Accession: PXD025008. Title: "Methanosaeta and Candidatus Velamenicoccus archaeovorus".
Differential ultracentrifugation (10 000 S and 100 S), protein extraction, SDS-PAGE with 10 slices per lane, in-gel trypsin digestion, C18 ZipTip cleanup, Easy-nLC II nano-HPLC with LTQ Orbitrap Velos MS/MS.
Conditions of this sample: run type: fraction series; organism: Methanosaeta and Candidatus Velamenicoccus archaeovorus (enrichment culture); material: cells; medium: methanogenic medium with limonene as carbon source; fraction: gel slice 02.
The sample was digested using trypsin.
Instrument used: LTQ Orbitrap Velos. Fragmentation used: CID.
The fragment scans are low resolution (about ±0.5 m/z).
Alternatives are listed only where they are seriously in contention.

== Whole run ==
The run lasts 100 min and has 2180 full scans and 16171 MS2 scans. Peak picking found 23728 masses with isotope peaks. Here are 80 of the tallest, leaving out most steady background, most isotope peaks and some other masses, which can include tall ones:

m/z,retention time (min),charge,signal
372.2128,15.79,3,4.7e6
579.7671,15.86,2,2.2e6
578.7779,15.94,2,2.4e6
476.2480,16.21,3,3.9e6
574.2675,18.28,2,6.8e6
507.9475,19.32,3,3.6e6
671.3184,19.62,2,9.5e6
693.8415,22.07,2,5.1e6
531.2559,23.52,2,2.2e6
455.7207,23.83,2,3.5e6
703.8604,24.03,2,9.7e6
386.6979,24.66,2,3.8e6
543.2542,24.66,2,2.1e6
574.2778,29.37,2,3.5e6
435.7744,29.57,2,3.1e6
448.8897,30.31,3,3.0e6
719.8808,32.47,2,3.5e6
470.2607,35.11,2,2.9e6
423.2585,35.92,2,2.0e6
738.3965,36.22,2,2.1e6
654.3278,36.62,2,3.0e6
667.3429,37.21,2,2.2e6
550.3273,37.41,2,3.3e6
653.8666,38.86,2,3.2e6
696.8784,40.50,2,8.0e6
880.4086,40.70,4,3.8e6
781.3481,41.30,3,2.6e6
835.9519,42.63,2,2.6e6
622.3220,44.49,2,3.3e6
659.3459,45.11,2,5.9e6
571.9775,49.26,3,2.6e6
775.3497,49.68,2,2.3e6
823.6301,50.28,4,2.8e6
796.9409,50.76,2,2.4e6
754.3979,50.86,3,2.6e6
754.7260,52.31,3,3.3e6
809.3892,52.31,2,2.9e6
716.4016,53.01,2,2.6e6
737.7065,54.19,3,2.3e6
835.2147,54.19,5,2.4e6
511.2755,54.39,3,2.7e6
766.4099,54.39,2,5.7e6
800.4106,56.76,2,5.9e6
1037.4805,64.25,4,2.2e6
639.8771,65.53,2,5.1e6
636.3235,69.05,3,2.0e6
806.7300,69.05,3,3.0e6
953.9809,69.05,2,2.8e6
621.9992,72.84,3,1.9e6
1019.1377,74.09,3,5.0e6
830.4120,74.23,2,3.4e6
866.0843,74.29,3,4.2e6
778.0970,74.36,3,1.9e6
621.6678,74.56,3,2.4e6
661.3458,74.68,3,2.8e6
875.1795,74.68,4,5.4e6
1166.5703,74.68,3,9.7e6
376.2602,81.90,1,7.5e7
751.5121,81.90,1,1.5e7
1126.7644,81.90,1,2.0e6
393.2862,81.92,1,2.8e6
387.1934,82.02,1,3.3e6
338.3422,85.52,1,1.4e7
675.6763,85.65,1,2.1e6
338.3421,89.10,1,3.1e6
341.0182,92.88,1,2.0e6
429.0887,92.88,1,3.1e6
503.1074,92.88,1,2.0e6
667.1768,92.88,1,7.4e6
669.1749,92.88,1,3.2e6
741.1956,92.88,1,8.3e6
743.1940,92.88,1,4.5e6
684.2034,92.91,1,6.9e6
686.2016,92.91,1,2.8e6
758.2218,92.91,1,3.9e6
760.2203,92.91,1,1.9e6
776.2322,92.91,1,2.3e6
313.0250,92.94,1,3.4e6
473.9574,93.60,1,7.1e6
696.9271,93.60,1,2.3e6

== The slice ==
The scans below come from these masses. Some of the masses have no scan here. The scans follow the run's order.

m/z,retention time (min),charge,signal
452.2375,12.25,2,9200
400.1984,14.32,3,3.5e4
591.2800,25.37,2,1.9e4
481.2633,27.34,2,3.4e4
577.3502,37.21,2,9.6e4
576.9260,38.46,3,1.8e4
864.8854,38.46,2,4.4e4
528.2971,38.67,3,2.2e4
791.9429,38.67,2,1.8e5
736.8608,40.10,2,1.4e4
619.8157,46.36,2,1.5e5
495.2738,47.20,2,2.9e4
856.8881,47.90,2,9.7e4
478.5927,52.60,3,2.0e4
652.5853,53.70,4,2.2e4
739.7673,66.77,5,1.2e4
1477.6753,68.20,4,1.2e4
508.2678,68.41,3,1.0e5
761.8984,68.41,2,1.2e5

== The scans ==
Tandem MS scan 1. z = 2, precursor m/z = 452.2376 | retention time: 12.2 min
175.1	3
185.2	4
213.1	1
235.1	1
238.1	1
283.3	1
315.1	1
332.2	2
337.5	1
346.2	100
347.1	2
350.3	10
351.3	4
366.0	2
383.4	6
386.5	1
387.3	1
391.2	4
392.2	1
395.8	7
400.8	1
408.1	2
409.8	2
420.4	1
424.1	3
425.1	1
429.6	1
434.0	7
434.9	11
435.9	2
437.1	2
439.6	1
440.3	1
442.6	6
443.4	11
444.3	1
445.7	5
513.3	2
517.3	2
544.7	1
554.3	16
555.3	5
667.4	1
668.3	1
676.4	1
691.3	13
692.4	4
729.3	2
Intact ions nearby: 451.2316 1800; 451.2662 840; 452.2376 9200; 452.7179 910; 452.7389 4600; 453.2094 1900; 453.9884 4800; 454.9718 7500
Rank 1: IVHTYDR (prob. 85%) / another sequence or form (prob. 15%)
Peak labels:
175.1: y1
185.2: a2
346.2: y5++
350.3: b3
351.3: b3 13C
395.8: y6++
443.4: p-H2O++
554.3: y4
555.3: y4 13C
691.3: y5
692.4: y5 13C
729.3: b6

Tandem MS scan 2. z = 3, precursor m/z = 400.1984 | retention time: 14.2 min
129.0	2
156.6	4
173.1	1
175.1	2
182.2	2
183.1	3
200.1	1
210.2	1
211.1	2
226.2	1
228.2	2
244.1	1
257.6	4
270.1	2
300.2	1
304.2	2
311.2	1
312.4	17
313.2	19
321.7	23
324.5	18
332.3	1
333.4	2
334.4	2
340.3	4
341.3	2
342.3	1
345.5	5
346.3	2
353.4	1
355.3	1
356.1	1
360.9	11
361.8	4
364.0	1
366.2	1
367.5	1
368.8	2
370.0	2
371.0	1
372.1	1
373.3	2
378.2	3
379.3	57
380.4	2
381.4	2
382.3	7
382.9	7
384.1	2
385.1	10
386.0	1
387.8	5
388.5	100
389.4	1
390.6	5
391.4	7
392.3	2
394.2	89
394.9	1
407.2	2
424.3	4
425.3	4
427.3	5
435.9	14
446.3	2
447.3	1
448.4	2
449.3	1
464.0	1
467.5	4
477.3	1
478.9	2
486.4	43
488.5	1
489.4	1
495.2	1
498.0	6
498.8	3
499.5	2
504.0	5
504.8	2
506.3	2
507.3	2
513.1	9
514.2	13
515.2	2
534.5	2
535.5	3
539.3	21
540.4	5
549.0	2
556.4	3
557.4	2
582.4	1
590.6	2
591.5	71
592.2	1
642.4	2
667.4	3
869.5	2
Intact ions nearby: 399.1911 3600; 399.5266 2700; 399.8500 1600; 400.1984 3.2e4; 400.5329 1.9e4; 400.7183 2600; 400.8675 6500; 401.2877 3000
Rank 1: QVTIDQSDHR (prob. 99%)
Peak labels:
175.1: y1
312.4: y2
321.7: y5++
324.5: y8+++
379.3: y6++
394.2: p-H2O+++
424.3: b4-H2O
425.3: b4-NH3
427.3: y3
435.9: y7++
486.4: y8++
513.1: b9++
514.2: y4
515.2: y4 13C
539.3: b5-H2O
540.4: b5-H2O 13C
667.4: b6-H2O

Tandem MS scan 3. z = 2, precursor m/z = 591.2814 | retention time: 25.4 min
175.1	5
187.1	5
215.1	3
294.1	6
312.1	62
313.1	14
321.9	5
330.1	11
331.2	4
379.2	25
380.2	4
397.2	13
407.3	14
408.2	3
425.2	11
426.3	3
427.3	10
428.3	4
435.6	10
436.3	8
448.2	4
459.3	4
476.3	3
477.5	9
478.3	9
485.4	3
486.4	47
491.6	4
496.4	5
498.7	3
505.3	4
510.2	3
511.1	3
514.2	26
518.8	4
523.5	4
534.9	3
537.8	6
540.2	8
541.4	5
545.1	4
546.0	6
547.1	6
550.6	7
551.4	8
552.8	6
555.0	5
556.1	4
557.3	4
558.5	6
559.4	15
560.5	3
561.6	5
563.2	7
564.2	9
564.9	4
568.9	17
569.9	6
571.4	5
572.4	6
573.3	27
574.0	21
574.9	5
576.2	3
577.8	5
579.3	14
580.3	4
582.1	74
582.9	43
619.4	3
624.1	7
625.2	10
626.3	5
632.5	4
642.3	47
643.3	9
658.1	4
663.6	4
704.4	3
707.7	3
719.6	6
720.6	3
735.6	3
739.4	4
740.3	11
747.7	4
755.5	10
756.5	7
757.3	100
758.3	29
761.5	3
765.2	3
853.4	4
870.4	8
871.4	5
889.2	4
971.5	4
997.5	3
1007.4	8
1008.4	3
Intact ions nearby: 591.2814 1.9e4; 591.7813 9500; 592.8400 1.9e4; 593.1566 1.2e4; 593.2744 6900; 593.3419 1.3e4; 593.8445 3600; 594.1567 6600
Compared with scan 2, the neutral mass is about 17.03 Da lighter. Shared peaks include that scan's y1, y3, y4, y6++, y7++ and y8++.
Rank 1: [Gln->pyro-Glu]-QVTIDQSDHR (prob. 99%)
Peak labels:
175.1: y1
312.1: y2 or b3
379.2: y6++
397.2: a4
407.3: b4-H2O
425.2: b4
426.3: b4 13C
427.3: y3
428.3: y3 13C
435.6: y7++
486.4: y8++
514.2: y4
540.2: b5
582.1: p-H2O++
625.2: y5-NH3
642.3: y5
643.3: y5 13C
739.4: y6-H2O
740.3: y6-NH3
755.5: b7
757.3: y6
758.3: y6 13C
870.4: y7 or b8
971.5: y8
1007.4: b9
1008.4: b9 13C

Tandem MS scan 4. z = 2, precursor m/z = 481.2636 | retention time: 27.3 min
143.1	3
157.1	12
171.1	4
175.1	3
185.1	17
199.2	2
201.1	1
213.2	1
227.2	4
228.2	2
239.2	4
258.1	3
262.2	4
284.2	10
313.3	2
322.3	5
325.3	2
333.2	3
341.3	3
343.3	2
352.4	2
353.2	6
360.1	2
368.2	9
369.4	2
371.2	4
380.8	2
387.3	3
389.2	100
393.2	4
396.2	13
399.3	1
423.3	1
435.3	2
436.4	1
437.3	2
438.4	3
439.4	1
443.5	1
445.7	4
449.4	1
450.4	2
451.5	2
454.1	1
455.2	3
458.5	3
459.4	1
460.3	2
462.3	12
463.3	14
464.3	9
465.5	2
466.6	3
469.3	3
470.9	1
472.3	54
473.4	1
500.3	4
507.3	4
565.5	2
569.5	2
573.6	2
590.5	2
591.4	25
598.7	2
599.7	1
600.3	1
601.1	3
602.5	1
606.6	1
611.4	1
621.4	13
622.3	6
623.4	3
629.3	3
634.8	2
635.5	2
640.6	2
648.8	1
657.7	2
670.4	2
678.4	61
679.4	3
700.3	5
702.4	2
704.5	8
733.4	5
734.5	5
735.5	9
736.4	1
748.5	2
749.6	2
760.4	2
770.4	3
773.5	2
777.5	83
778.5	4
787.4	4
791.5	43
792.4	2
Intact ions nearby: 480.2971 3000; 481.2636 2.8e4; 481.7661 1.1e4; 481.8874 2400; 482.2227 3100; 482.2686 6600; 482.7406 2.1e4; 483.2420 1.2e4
Rank 1: AIVGNNAFR (prob. 99%)
Peak labels:
157.1: y1-H2O or a2
175.1: y1
185.1: b2
284.2: b3
322.3: y2
341.3: b4
389.2: y7++
455.2: b5
472.3: p-H2O++
507.3: y4
621.4: y5
678.4: y6
679.4: y6 13C
760.4: y7-NH3
770.4: b8-NH3
777.5: y7
778.5: y7 13C
787.4: b8

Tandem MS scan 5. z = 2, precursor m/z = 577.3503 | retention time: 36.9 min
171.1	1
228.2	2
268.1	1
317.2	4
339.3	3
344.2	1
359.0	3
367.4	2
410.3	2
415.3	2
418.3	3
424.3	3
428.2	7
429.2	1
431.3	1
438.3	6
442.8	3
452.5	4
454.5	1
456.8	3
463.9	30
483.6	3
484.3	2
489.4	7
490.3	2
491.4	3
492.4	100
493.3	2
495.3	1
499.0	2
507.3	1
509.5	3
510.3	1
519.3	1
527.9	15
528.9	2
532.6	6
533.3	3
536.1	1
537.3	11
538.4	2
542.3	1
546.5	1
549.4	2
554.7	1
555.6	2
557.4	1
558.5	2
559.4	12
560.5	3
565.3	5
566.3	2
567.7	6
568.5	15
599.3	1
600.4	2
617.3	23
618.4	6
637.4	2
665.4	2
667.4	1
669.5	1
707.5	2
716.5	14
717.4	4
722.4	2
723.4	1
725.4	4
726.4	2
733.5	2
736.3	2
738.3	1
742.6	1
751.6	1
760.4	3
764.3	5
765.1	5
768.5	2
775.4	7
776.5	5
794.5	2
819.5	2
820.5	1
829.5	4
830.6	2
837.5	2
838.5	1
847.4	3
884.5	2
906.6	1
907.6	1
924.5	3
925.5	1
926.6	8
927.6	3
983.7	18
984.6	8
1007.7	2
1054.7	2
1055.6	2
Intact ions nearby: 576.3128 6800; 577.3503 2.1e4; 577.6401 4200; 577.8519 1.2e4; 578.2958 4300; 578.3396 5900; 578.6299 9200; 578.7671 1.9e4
Rank 1: VAGPLVQATGLK (prob. 99%)
Peak labels:
317.2: y3
418.3: y4
438.3: b5
463.9: y9++
489.4: y5
490.3: y5 13C
492.4: y10++
527.9: y11++
537.3: b6
538.4: b6 13C
568.5: p-H2O++
600.4: y6-NH3
617.3: y6
618.4: y6 13C
665.4: b7
716.5: y7
717.4: y7 13C
819.5: b9-H2O
829.5: y8
830.6: y8 13C
837.5: b9
838.5: b9 13C
926.6: y9
927.6: y9 13C
983.7: y10
984.6: y10 13C
1007.7: b11
1054.7: y11
1055.6: y11 13C

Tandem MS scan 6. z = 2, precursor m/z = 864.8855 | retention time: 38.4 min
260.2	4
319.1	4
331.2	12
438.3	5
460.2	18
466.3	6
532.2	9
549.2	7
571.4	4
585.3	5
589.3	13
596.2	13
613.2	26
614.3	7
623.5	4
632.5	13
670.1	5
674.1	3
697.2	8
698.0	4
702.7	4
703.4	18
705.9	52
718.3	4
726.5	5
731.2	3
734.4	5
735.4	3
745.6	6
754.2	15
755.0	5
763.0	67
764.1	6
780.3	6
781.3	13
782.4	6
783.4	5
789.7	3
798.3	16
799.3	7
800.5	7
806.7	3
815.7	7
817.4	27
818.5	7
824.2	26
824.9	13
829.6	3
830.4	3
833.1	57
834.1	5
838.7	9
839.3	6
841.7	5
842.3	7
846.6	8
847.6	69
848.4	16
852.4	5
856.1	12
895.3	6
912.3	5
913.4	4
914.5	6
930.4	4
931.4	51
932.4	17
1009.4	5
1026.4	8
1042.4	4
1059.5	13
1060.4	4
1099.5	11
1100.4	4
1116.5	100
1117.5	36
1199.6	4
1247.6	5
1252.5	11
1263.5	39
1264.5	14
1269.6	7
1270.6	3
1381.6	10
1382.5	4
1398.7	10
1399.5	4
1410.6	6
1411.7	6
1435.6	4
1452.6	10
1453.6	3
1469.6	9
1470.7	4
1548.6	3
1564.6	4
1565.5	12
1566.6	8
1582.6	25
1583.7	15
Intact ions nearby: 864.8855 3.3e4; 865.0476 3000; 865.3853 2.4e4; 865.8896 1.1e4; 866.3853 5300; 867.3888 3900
Rank 1: GFNFM[Oxidation]GQNNNEEALK (prob. 99%)
Peak labels:
260.2: y2
319.1: b3
331.2: y3
438.3: a4
460.2: y4
571.4: y5-H2O
585.3: a5
589.3: y5
596.2: b5-NH3
613.2: b5
614.3: b5 13C
632.5: y11++
670.1: b6
703.4: y6
705.9: y12++
763.0: y13++
780.3: b7-H2O
781.3: b7-NH3
782.4: b7-NH3 13C
798.3: b7
817.4: y7
818.5: y7 13C
856.1: p-H2O++
895.3: b8-NH3
912.3: b8
914.5: y8-NH3
931.4: y8
932.4: y8 13C
1009.4: b9-NH3
1026.4: b9
1042.4: y9-NH3
1059.5: y9
1060.4: y9 13C
1099.5: y10-NH3
1100.4: y10-NH3 13C
1116.5: y10
1117.5: y10 13C
1252.5: b11-NH3
1263.5: y11
1264.5: y11 13C
1269.6: b11
1270.6: b11 13C
1398.7: b12
1399.5: b12 13C
1410.6: y12
1411.7: y12 13C
1452.6: b13-NH3
1453.6: b13-NH3 13C
1469.6: b13
1470.7: b13 13C
1564.6: b14-H2O
1565.5: b14-NH3
1566.6: b14-NH3 13C
1582.6: b14
1583.7: b14 13C

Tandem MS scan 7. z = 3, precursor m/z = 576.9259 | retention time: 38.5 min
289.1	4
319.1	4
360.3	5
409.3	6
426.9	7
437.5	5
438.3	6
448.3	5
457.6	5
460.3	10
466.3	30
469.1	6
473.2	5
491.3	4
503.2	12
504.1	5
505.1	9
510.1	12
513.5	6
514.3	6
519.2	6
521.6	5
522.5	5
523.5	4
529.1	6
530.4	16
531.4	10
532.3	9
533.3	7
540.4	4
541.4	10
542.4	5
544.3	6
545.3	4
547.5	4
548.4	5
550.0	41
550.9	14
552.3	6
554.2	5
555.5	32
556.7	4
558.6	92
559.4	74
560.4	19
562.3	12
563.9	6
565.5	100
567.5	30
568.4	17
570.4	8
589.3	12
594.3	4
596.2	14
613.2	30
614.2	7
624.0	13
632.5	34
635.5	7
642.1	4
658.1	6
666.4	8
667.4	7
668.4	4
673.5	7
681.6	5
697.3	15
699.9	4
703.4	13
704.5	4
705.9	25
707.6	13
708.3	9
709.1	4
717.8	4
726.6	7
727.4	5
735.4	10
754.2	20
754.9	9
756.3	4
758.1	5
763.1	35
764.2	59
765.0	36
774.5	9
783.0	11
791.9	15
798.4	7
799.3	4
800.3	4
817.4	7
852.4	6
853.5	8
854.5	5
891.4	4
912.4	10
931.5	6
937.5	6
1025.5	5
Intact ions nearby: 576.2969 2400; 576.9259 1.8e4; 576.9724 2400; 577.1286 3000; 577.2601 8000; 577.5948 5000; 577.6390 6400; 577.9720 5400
Same neutral mass as scan 6, at another charge and at about the same time. Shared peaks include scan 6's y4, y5, y6, y7, y8, y11++, y12++ and y13++.
Rank 1: GFNFM[Oxidation]GQNNNEEALK (prob. 99%)
Peak labels:
319.1: b3
460.3: y4
466.3: b4 or y8++
530.4: y9++
558.6: y10++
589.3: y5
596.2: b5-NH3
613.2: b5
614.2: b5 13C
632.5: y11++
703.4: y6
704.5: y6 13C
705.9: y12++
735.4: b13++
763.1: y13++
783.0: b14-H2O++
791.9: b14++
798.4: b7
799.3: b7 13C
817.4: y7
912.4: b8
931.5: y8

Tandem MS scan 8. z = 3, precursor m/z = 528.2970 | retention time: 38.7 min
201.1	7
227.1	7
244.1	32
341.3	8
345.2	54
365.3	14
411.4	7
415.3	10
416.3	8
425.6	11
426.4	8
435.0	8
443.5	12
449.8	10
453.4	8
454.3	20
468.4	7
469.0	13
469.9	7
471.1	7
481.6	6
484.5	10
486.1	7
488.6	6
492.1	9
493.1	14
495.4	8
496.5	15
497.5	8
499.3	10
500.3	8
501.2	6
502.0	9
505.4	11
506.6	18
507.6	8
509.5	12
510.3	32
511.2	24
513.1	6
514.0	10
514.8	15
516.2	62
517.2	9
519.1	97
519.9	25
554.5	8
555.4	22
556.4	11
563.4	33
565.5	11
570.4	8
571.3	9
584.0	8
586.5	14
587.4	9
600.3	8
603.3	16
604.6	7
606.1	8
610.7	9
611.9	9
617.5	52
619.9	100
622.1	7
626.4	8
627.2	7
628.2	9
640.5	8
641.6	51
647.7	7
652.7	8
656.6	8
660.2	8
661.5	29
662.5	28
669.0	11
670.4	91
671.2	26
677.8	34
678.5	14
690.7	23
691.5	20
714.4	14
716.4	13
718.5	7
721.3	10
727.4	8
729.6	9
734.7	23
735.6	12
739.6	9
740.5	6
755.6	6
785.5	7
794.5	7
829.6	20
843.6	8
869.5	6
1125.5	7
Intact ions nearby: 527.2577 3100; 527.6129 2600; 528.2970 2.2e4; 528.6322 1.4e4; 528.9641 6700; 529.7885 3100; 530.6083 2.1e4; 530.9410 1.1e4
Rank 1: IQVLTGQEQQLTPK (prob. 99%)
Peak labels:
227.1: y2-NH3
244.1: y2
341.3: b3
345.2: y3
454.3: b4
499.3: b9++
514.8: y9++
554.5: b10-H2O++
555.4: b5
563.4: b10++
565.5: y10++
586.5: y5
619.9: b11++
622.1: y11++
661.5: b12-H2O++
670.4: b12++
714.4: y6
843.6: y7
869.5: b8
1125.5: b10

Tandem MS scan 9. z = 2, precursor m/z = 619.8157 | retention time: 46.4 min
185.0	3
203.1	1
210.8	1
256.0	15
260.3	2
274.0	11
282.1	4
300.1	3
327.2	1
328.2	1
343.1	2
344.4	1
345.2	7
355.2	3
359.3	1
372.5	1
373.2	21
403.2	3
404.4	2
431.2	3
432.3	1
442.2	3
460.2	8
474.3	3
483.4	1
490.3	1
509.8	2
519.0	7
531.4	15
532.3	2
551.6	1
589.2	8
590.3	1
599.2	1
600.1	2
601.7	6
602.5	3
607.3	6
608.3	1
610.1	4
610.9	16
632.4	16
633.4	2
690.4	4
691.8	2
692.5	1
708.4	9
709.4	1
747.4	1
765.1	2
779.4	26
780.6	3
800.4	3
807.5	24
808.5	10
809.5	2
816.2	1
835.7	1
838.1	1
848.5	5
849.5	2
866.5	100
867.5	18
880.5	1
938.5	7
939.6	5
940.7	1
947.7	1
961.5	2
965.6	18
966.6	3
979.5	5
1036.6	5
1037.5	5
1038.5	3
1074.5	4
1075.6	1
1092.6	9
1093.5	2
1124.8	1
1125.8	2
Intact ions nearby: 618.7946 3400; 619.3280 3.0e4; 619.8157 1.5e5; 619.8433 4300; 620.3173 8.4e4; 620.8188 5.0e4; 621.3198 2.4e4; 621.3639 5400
Rank 1: DSAVSFTGDVIK (prob. 99%)
Peak labels:
256.0: b3-H2O
274.0: b3
345.2: a4
355.2: b4-H2O
373.2: b4
442.2: b5-H2O
460.2: b5
474.3: y4
519.0: y10++
531.4: y5
532.3: y5 13C
589.2: b6-H2O
590.3: b6-H2O 13C
607.3: b6
608.3: b6 13C
610.9: p-H2O++
632.4: y6
633.4: y6 13C
690.4: b7-H2O
708.4: b7
709.4: b7 13C
779.4: y7
780.6: y7 13C
848.5: y8-H2O
866.5: y8
867.5: y8 13C
965.6: y9
966.6: y9 13C
979.5: b10
1036.6: y10
1074.5: b11-H2O
1075.6: b11-H2O 13C
1092.6: b11
1093.5: b11 13C

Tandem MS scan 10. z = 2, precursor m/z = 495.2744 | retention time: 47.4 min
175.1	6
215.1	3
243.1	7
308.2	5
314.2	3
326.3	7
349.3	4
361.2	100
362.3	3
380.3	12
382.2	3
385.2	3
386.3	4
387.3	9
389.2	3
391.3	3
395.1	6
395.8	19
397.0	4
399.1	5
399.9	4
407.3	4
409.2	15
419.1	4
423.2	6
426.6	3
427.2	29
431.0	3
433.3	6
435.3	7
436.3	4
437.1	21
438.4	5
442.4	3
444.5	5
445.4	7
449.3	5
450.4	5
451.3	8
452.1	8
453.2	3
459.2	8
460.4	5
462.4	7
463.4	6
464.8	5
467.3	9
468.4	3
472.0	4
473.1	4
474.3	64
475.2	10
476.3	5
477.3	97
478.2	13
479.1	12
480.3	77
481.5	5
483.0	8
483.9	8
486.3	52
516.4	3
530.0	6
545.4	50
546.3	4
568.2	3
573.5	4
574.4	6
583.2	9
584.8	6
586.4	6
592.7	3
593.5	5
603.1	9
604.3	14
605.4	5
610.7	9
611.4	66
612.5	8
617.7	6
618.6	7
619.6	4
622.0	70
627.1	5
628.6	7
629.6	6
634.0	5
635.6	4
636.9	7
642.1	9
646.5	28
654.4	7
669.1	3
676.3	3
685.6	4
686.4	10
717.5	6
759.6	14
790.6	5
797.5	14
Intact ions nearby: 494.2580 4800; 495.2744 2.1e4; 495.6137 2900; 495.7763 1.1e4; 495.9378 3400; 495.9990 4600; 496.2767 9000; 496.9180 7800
Rank 1: ETLTAIWR (prob. 99%)
Peak labels:
175.1: y1
326.3: b3-H2O
361.2: y2
362.3: y2 13C
380.3: y6++
427.2: b4-H2O
474.3: y3
475.2: y3 13C
486.3: p-H2O++
545.4: y4
546.3: y4 13C
611.4: b6-H2O
612.5: b6-H2O 13C
646.5: y5
759.6: y6
797.5: b7-H2O

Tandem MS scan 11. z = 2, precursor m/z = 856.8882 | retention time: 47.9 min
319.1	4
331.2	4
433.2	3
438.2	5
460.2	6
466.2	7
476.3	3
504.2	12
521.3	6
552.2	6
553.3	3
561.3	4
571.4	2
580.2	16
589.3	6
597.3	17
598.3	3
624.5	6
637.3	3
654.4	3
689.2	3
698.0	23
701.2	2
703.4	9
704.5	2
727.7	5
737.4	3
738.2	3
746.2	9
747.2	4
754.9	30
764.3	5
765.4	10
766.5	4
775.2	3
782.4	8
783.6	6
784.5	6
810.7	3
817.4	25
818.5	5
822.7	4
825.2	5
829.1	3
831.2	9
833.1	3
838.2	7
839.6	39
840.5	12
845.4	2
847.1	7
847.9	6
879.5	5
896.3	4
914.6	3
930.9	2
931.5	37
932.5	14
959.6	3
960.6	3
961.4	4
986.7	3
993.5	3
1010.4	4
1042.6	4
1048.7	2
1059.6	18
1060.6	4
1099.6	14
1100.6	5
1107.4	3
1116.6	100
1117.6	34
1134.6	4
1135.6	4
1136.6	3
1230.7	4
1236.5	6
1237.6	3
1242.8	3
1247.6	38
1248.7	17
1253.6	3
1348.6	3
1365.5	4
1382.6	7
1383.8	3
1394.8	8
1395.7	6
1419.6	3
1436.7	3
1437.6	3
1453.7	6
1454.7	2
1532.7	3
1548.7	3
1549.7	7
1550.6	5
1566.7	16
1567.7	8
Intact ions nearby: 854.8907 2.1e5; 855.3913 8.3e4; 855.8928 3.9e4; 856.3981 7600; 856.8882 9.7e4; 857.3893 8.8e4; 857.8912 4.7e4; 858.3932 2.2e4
Compared with scan 7, this peptide measures about 15.99 Da lighter. Recurring here: that scan's b3, y4, y5, y6, y7 and y8. Shifted by that mass, divided by the ion's charge: scan 7's b5 to 597.3, b7 to 782.4, b8 to 896.3, y12++ to 698.0, y13++ to 754.9.
Rank 1: GFNFMGQNNNEEALK (prob. 99%)
Peak labels:
319.1: b3
331.2: y3
438.2: a4
460.2: y4
571.4: y5-H2O
580.2: b5-NH3
589.3: y5
597.3: b5
598.3: b5 13C
637.3: b6-NH3
654.4: b6
698.0: y12++
703.4: y6
704.5: y6 13C
754.9: y13++
764.3: b7-H2O
765.4: b7-NH3
766.5: b7-NH3 13C
782.4: b7
817.4: y7
818.5: y7 13C
879.5: b8-NH3
896.3: b8
931.5: y8
932.5: y8 13C
993.5: b9-NH3
1010.4: b9
1042.6: y9-NH3
1059.6: y9
1060.6: y9 13C
1099.6: y10-NH3
1100.6: y10-NH3 13C
1107.4: b10-NH3
1116.6: y10
1117.6: y10 13C
1230.7: y11-NH3
1236.5: b11-NH3
1237.6: b11-NH3 13C
1247.6: y11
1248.7: y11 13C
1253.6: b11
1365.5: b12-NH3
1382.6: b12
1383.8: b12 13C
1394.8: y12
1395.7: y12 13C
1453.7: b13
1454.7: b13 13C
1548.7: b14-H2O
1549.7: b14-NH3
1550.6: b14-NH3 13C
1566.7: b14
1567.7: b14 13C

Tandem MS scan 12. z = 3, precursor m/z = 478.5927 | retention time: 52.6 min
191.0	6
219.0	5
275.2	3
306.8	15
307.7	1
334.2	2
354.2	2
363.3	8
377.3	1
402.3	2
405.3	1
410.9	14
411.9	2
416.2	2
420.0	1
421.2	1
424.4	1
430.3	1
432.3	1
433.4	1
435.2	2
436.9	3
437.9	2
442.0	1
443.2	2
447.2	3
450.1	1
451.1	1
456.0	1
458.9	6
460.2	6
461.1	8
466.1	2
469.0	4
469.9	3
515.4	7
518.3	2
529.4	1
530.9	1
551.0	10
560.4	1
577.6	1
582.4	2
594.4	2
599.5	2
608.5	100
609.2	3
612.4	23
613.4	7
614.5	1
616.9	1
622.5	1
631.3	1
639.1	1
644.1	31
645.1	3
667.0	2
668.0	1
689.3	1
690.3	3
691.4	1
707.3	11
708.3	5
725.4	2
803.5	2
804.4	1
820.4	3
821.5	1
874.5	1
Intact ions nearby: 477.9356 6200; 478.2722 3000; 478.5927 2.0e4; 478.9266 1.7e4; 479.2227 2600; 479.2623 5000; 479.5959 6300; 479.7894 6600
Rank 1: FADAILNEIGDKK (prob. 99%)
Peak labels:
191.0: a2
219.0: b2
275.2: y2
334.2: b3
447.2: y4
458.9: y8++
515.4: y9++
518.3: b5
551.0: y10++
608.5: y11++
644.1: y12++
803.5: y7
804.4: y7 13C

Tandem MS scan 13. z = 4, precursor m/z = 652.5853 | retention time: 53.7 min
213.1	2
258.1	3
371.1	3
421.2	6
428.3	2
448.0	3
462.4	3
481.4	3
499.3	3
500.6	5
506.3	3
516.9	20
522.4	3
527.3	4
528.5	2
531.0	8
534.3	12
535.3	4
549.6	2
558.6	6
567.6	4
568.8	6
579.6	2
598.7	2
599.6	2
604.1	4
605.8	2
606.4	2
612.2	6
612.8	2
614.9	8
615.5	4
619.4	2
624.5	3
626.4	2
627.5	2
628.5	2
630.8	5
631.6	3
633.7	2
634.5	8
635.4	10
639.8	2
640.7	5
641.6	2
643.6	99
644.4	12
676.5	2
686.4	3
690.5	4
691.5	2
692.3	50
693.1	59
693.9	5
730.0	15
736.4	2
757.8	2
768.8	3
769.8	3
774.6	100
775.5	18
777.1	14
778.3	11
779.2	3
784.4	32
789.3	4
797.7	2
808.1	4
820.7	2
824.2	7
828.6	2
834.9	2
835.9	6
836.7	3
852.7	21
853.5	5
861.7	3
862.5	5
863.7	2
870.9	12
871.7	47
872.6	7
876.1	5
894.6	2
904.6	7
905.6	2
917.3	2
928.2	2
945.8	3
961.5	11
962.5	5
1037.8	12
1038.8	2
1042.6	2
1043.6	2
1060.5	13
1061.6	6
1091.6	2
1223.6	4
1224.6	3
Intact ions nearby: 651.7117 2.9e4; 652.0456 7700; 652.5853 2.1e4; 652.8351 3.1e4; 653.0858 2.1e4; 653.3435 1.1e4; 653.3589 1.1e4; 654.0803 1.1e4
Rank 1: WAYLPSGEGVYVGLDTGADRPQKK (prob. 99%)
Peak labels:
258.1: b2
421.2: b3
516.9: y14+++
534.3: b4
535.3: b4 13C
614.9: y11++
634.5: y12-H2O++
643.6: y12++
692.3: y20+++
693.1: y13++
730.0: y21+++
774.6: y14++
784.4: y22+++
852.7: y16++
904.6: b8
905.6: b8 13C
961.5: b9
962.5: b9 13C
1037.8: y20++
1060.5: b10
1061.6: b10 13C
1223.6: b11
1224.6: b11 13C

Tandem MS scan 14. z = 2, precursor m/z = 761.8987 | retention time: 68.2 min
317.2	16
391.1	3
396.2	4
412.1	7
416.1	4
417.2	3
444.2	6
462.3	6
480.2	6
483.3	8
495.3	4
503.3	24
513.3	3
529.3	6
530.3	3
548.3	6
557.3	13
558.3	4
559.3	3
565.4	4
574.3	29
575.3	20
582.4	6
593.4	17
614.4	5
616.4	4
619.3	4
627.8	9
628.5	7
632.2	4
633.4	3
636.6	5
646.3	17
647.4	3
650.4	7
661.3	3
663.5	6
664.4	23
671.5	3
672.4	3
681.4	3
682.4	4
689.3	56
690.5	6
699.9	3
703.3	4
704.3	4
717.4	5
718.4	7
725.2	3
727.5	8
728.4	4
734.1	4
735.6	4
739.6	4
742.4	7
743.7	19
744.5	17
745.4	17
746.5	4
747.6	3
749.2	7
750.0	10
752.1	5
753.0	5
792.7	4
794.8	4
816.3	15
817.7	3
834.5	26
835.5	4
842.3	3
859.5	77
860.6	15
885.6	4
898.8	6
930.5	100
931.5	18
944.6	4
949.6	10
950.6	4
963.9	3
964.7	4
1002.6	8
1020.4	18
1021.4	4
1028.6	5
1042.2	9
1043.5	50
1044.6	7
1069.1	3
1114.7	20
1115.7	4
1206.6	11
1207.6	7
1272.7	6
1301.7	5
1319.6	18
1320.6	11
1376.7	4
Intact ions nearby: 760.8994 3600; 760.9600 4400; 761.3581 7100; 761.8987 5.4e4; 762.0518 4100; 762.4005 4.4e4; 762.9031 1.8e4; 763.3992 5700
Rank 1: YSSAALAVADAWLGK (prob. 98%)
Peak labels:
317.2: y3
480.2: b5
503.3: y4
557.3: y5-NH3
558.3: y5-NH3 13C
565.4: a6
574.3: y5
593.4: b6
646.3: b7-H2O
647.4: b7-H2O 13C
664.4: b7
689.3: y6
690.5: y6 13C
742.4: y7-H2O
745.4: b8-H2O
746.5: b8-H2O 13C
816.3: b9-H2O
834.5: b9
835.5: b9 13C
859.5: y8
860.6: y8 13C
930.5: y9
931.5: y9 13C
949.6: b10
950.6: b10 13C
1020.4: b11
1021.4: b11 13C
1043.5: y10
1044.6: y10 13C
1114.7: y11
1115.7: y11 13C
1206.6: b12
1207.6: b12 13C
1272.7: y13
1301.7: b13-H2O
1319.6: b13
1320.6: b13 13C
1376.7: b14

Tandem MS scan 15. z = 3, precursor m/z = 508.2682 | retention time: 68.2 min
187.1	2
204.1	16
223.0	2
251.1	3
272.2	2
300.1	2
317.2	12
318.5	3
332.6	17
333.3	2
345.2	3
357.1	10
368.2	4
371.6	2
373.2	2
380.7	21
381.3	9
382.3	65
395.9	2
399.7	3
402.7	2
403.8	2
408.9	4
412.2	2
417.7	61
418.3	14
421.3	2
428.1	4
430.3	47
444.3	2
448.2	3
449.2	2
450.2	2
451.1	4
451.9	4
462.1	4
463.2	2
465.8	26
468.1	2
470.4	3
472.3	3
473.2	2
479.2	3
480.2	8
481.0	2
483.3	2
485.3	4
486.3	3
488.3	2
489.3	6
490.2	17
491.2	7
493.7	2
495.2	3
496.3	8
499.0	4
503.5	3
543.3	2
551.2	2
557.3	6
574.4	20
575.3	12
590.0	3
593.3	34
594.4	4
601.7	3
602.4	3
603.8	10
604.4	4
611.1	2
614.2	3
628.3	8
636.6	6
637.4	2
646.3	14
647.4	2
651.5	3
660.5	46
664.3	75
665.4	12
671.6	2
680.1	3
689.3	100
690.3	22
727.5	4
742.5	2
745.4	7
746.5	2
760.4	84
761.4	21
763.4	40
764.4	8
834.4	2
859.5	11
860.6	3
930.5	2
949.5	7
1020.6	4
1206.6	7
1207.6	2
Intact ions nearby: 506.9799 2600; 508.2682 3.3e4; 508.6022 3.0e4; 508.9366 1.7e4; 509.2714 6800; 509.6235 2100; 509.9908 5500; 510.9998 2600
The same neutral mass as scan 14, in a different charge state and at about the same time. Shared peaks include scan 14's b10, b11, b12, y3, y5, y6, y8 and y9.
Rank 1: YSSAALAVADAWLGK (prob. 99%)
Peak labels:
204.1: y2
251.1: b2
317.2: y3
332.6: b7++
380.7: y7++
382.3: b8++
417.7: b9++
430.3: y8++
462.1: b5-H2O
463.2: b5-H2O 13C
465.8: y9++
480.2: b5
485.3: y4-H2O
574.4: y5
593.3: b6 or y12++
603.8: b12++
646.3: b7-H2O
647.4: b7-H2O 13C
660.5: b13++
664.3: b7
665.4: b7 13C
689.3: y6
690.3: y6 13C
745.4: b8-H2O
746.5: b8-H2O 13C
760.4: y7
761.4: y7 13C
763.4: b8
764.4: b8 13C
834.4: b9
859.5: y8
860.6: y8 13C
930.5: y9
949.5: b10
1020.6: b11
1206.6: b12
1207.6: b12 13C

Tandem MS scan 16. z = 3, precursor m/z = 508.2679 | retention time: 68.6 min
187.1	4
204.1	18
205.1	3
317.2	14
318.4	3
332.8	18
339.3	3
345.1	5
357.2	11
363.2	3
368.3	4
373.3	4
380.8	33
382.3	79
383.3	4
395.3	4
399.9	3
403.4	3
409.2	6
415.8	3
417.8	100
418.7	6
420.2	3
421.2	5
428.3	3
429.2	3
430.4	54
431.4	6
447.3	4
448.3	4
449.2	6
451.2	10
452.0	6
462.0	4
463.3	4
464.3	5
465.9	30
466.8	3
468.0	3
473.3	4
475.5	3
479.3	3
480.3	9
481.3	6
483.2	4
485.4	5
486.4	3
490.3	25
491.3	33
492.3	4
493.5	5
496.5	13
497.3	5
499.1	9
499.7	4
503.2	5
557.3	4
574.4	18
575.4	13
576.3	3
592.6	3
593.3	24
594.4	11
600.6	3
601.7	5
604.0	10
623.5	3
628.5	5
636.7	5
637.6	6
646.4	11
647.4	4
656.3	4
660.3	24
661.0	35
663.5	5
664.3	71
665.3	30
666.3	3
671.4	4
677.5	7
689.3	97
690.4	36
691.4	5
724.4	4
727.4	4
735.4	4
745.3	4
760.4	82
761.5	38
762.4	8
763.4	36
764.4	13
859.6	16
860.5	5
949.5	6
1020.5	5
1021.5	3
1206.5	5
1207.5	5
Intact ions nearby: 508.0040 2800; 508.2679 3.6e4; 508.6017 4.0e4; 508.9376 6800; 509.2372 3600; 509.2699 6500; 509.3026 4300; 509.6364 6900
Same precursor as scan 15 and at about the same time. The peaks in common include scan 15's y3, y5, y6, y7, y7++, y8, y8++ and y9++.
Rank 1: YSSAALAVADAWLGK (prob. 99%)
Peak labels:
187.1: y2-NH3
204.1: y2
317.2: y3
332.8: b7++
380.8: y7++
382.3: b8++
409.2: b4
417.8: b9++
430.4: y8++
465.9: y9++
480.3: b5
557.3: y5-NH3
574.4: y5
593.3: b6 or y12++
604.0: b12++
646.4: b7-H2O
647.4: b7-H2O 13C
660.3: b13++
664.3: b7
665.3: b7 13C
689.3: y6
690.4: y6 13C
745.3: b8-H2O
760.4: y7
761.5: y7 13C
763.4: b8
764.4: b8 13C
859.6: y8
860.5: y8 13C
949.5: b10
1020.5: b11
1021.5: b11 13C

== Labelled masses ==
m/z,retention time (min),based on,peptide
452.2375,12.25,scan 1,IVHTYDR
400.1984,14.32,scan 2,QVTIDQSDHR
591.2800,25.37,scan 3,[Gln->pyro-Glu]-QVTIDQSDHR
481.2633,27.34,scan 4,AIVGNNAFR
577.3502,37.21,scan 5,VAGPLVQATGLK
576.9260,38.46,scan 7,GFNFM[Oxidation]GQNNNEEALK
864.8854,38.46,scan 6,GFNFM[Oxidation]GQNNNEEALK
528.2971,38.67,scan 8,IQVLTGQEQQLTPK
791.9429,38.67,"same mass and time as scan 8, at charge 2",IQVLTGQEQQLTPK
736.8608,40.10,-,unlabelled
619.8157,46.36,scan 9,DSAVSFTGDVIK
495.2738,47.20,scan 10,ETLTAIWR
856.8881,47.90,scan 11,GFNFMGQNNNEEALK
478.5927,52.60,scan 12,FADAILNEIGDKK
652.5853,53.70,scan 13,WAYLPSGEGVYVGLDTGADRPQKK
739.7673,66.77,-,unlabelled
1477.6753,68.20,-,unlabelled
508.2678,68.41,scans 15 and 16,YSSAALAVADAWLGK
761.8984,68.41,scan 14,YSSAALAVADAWLGK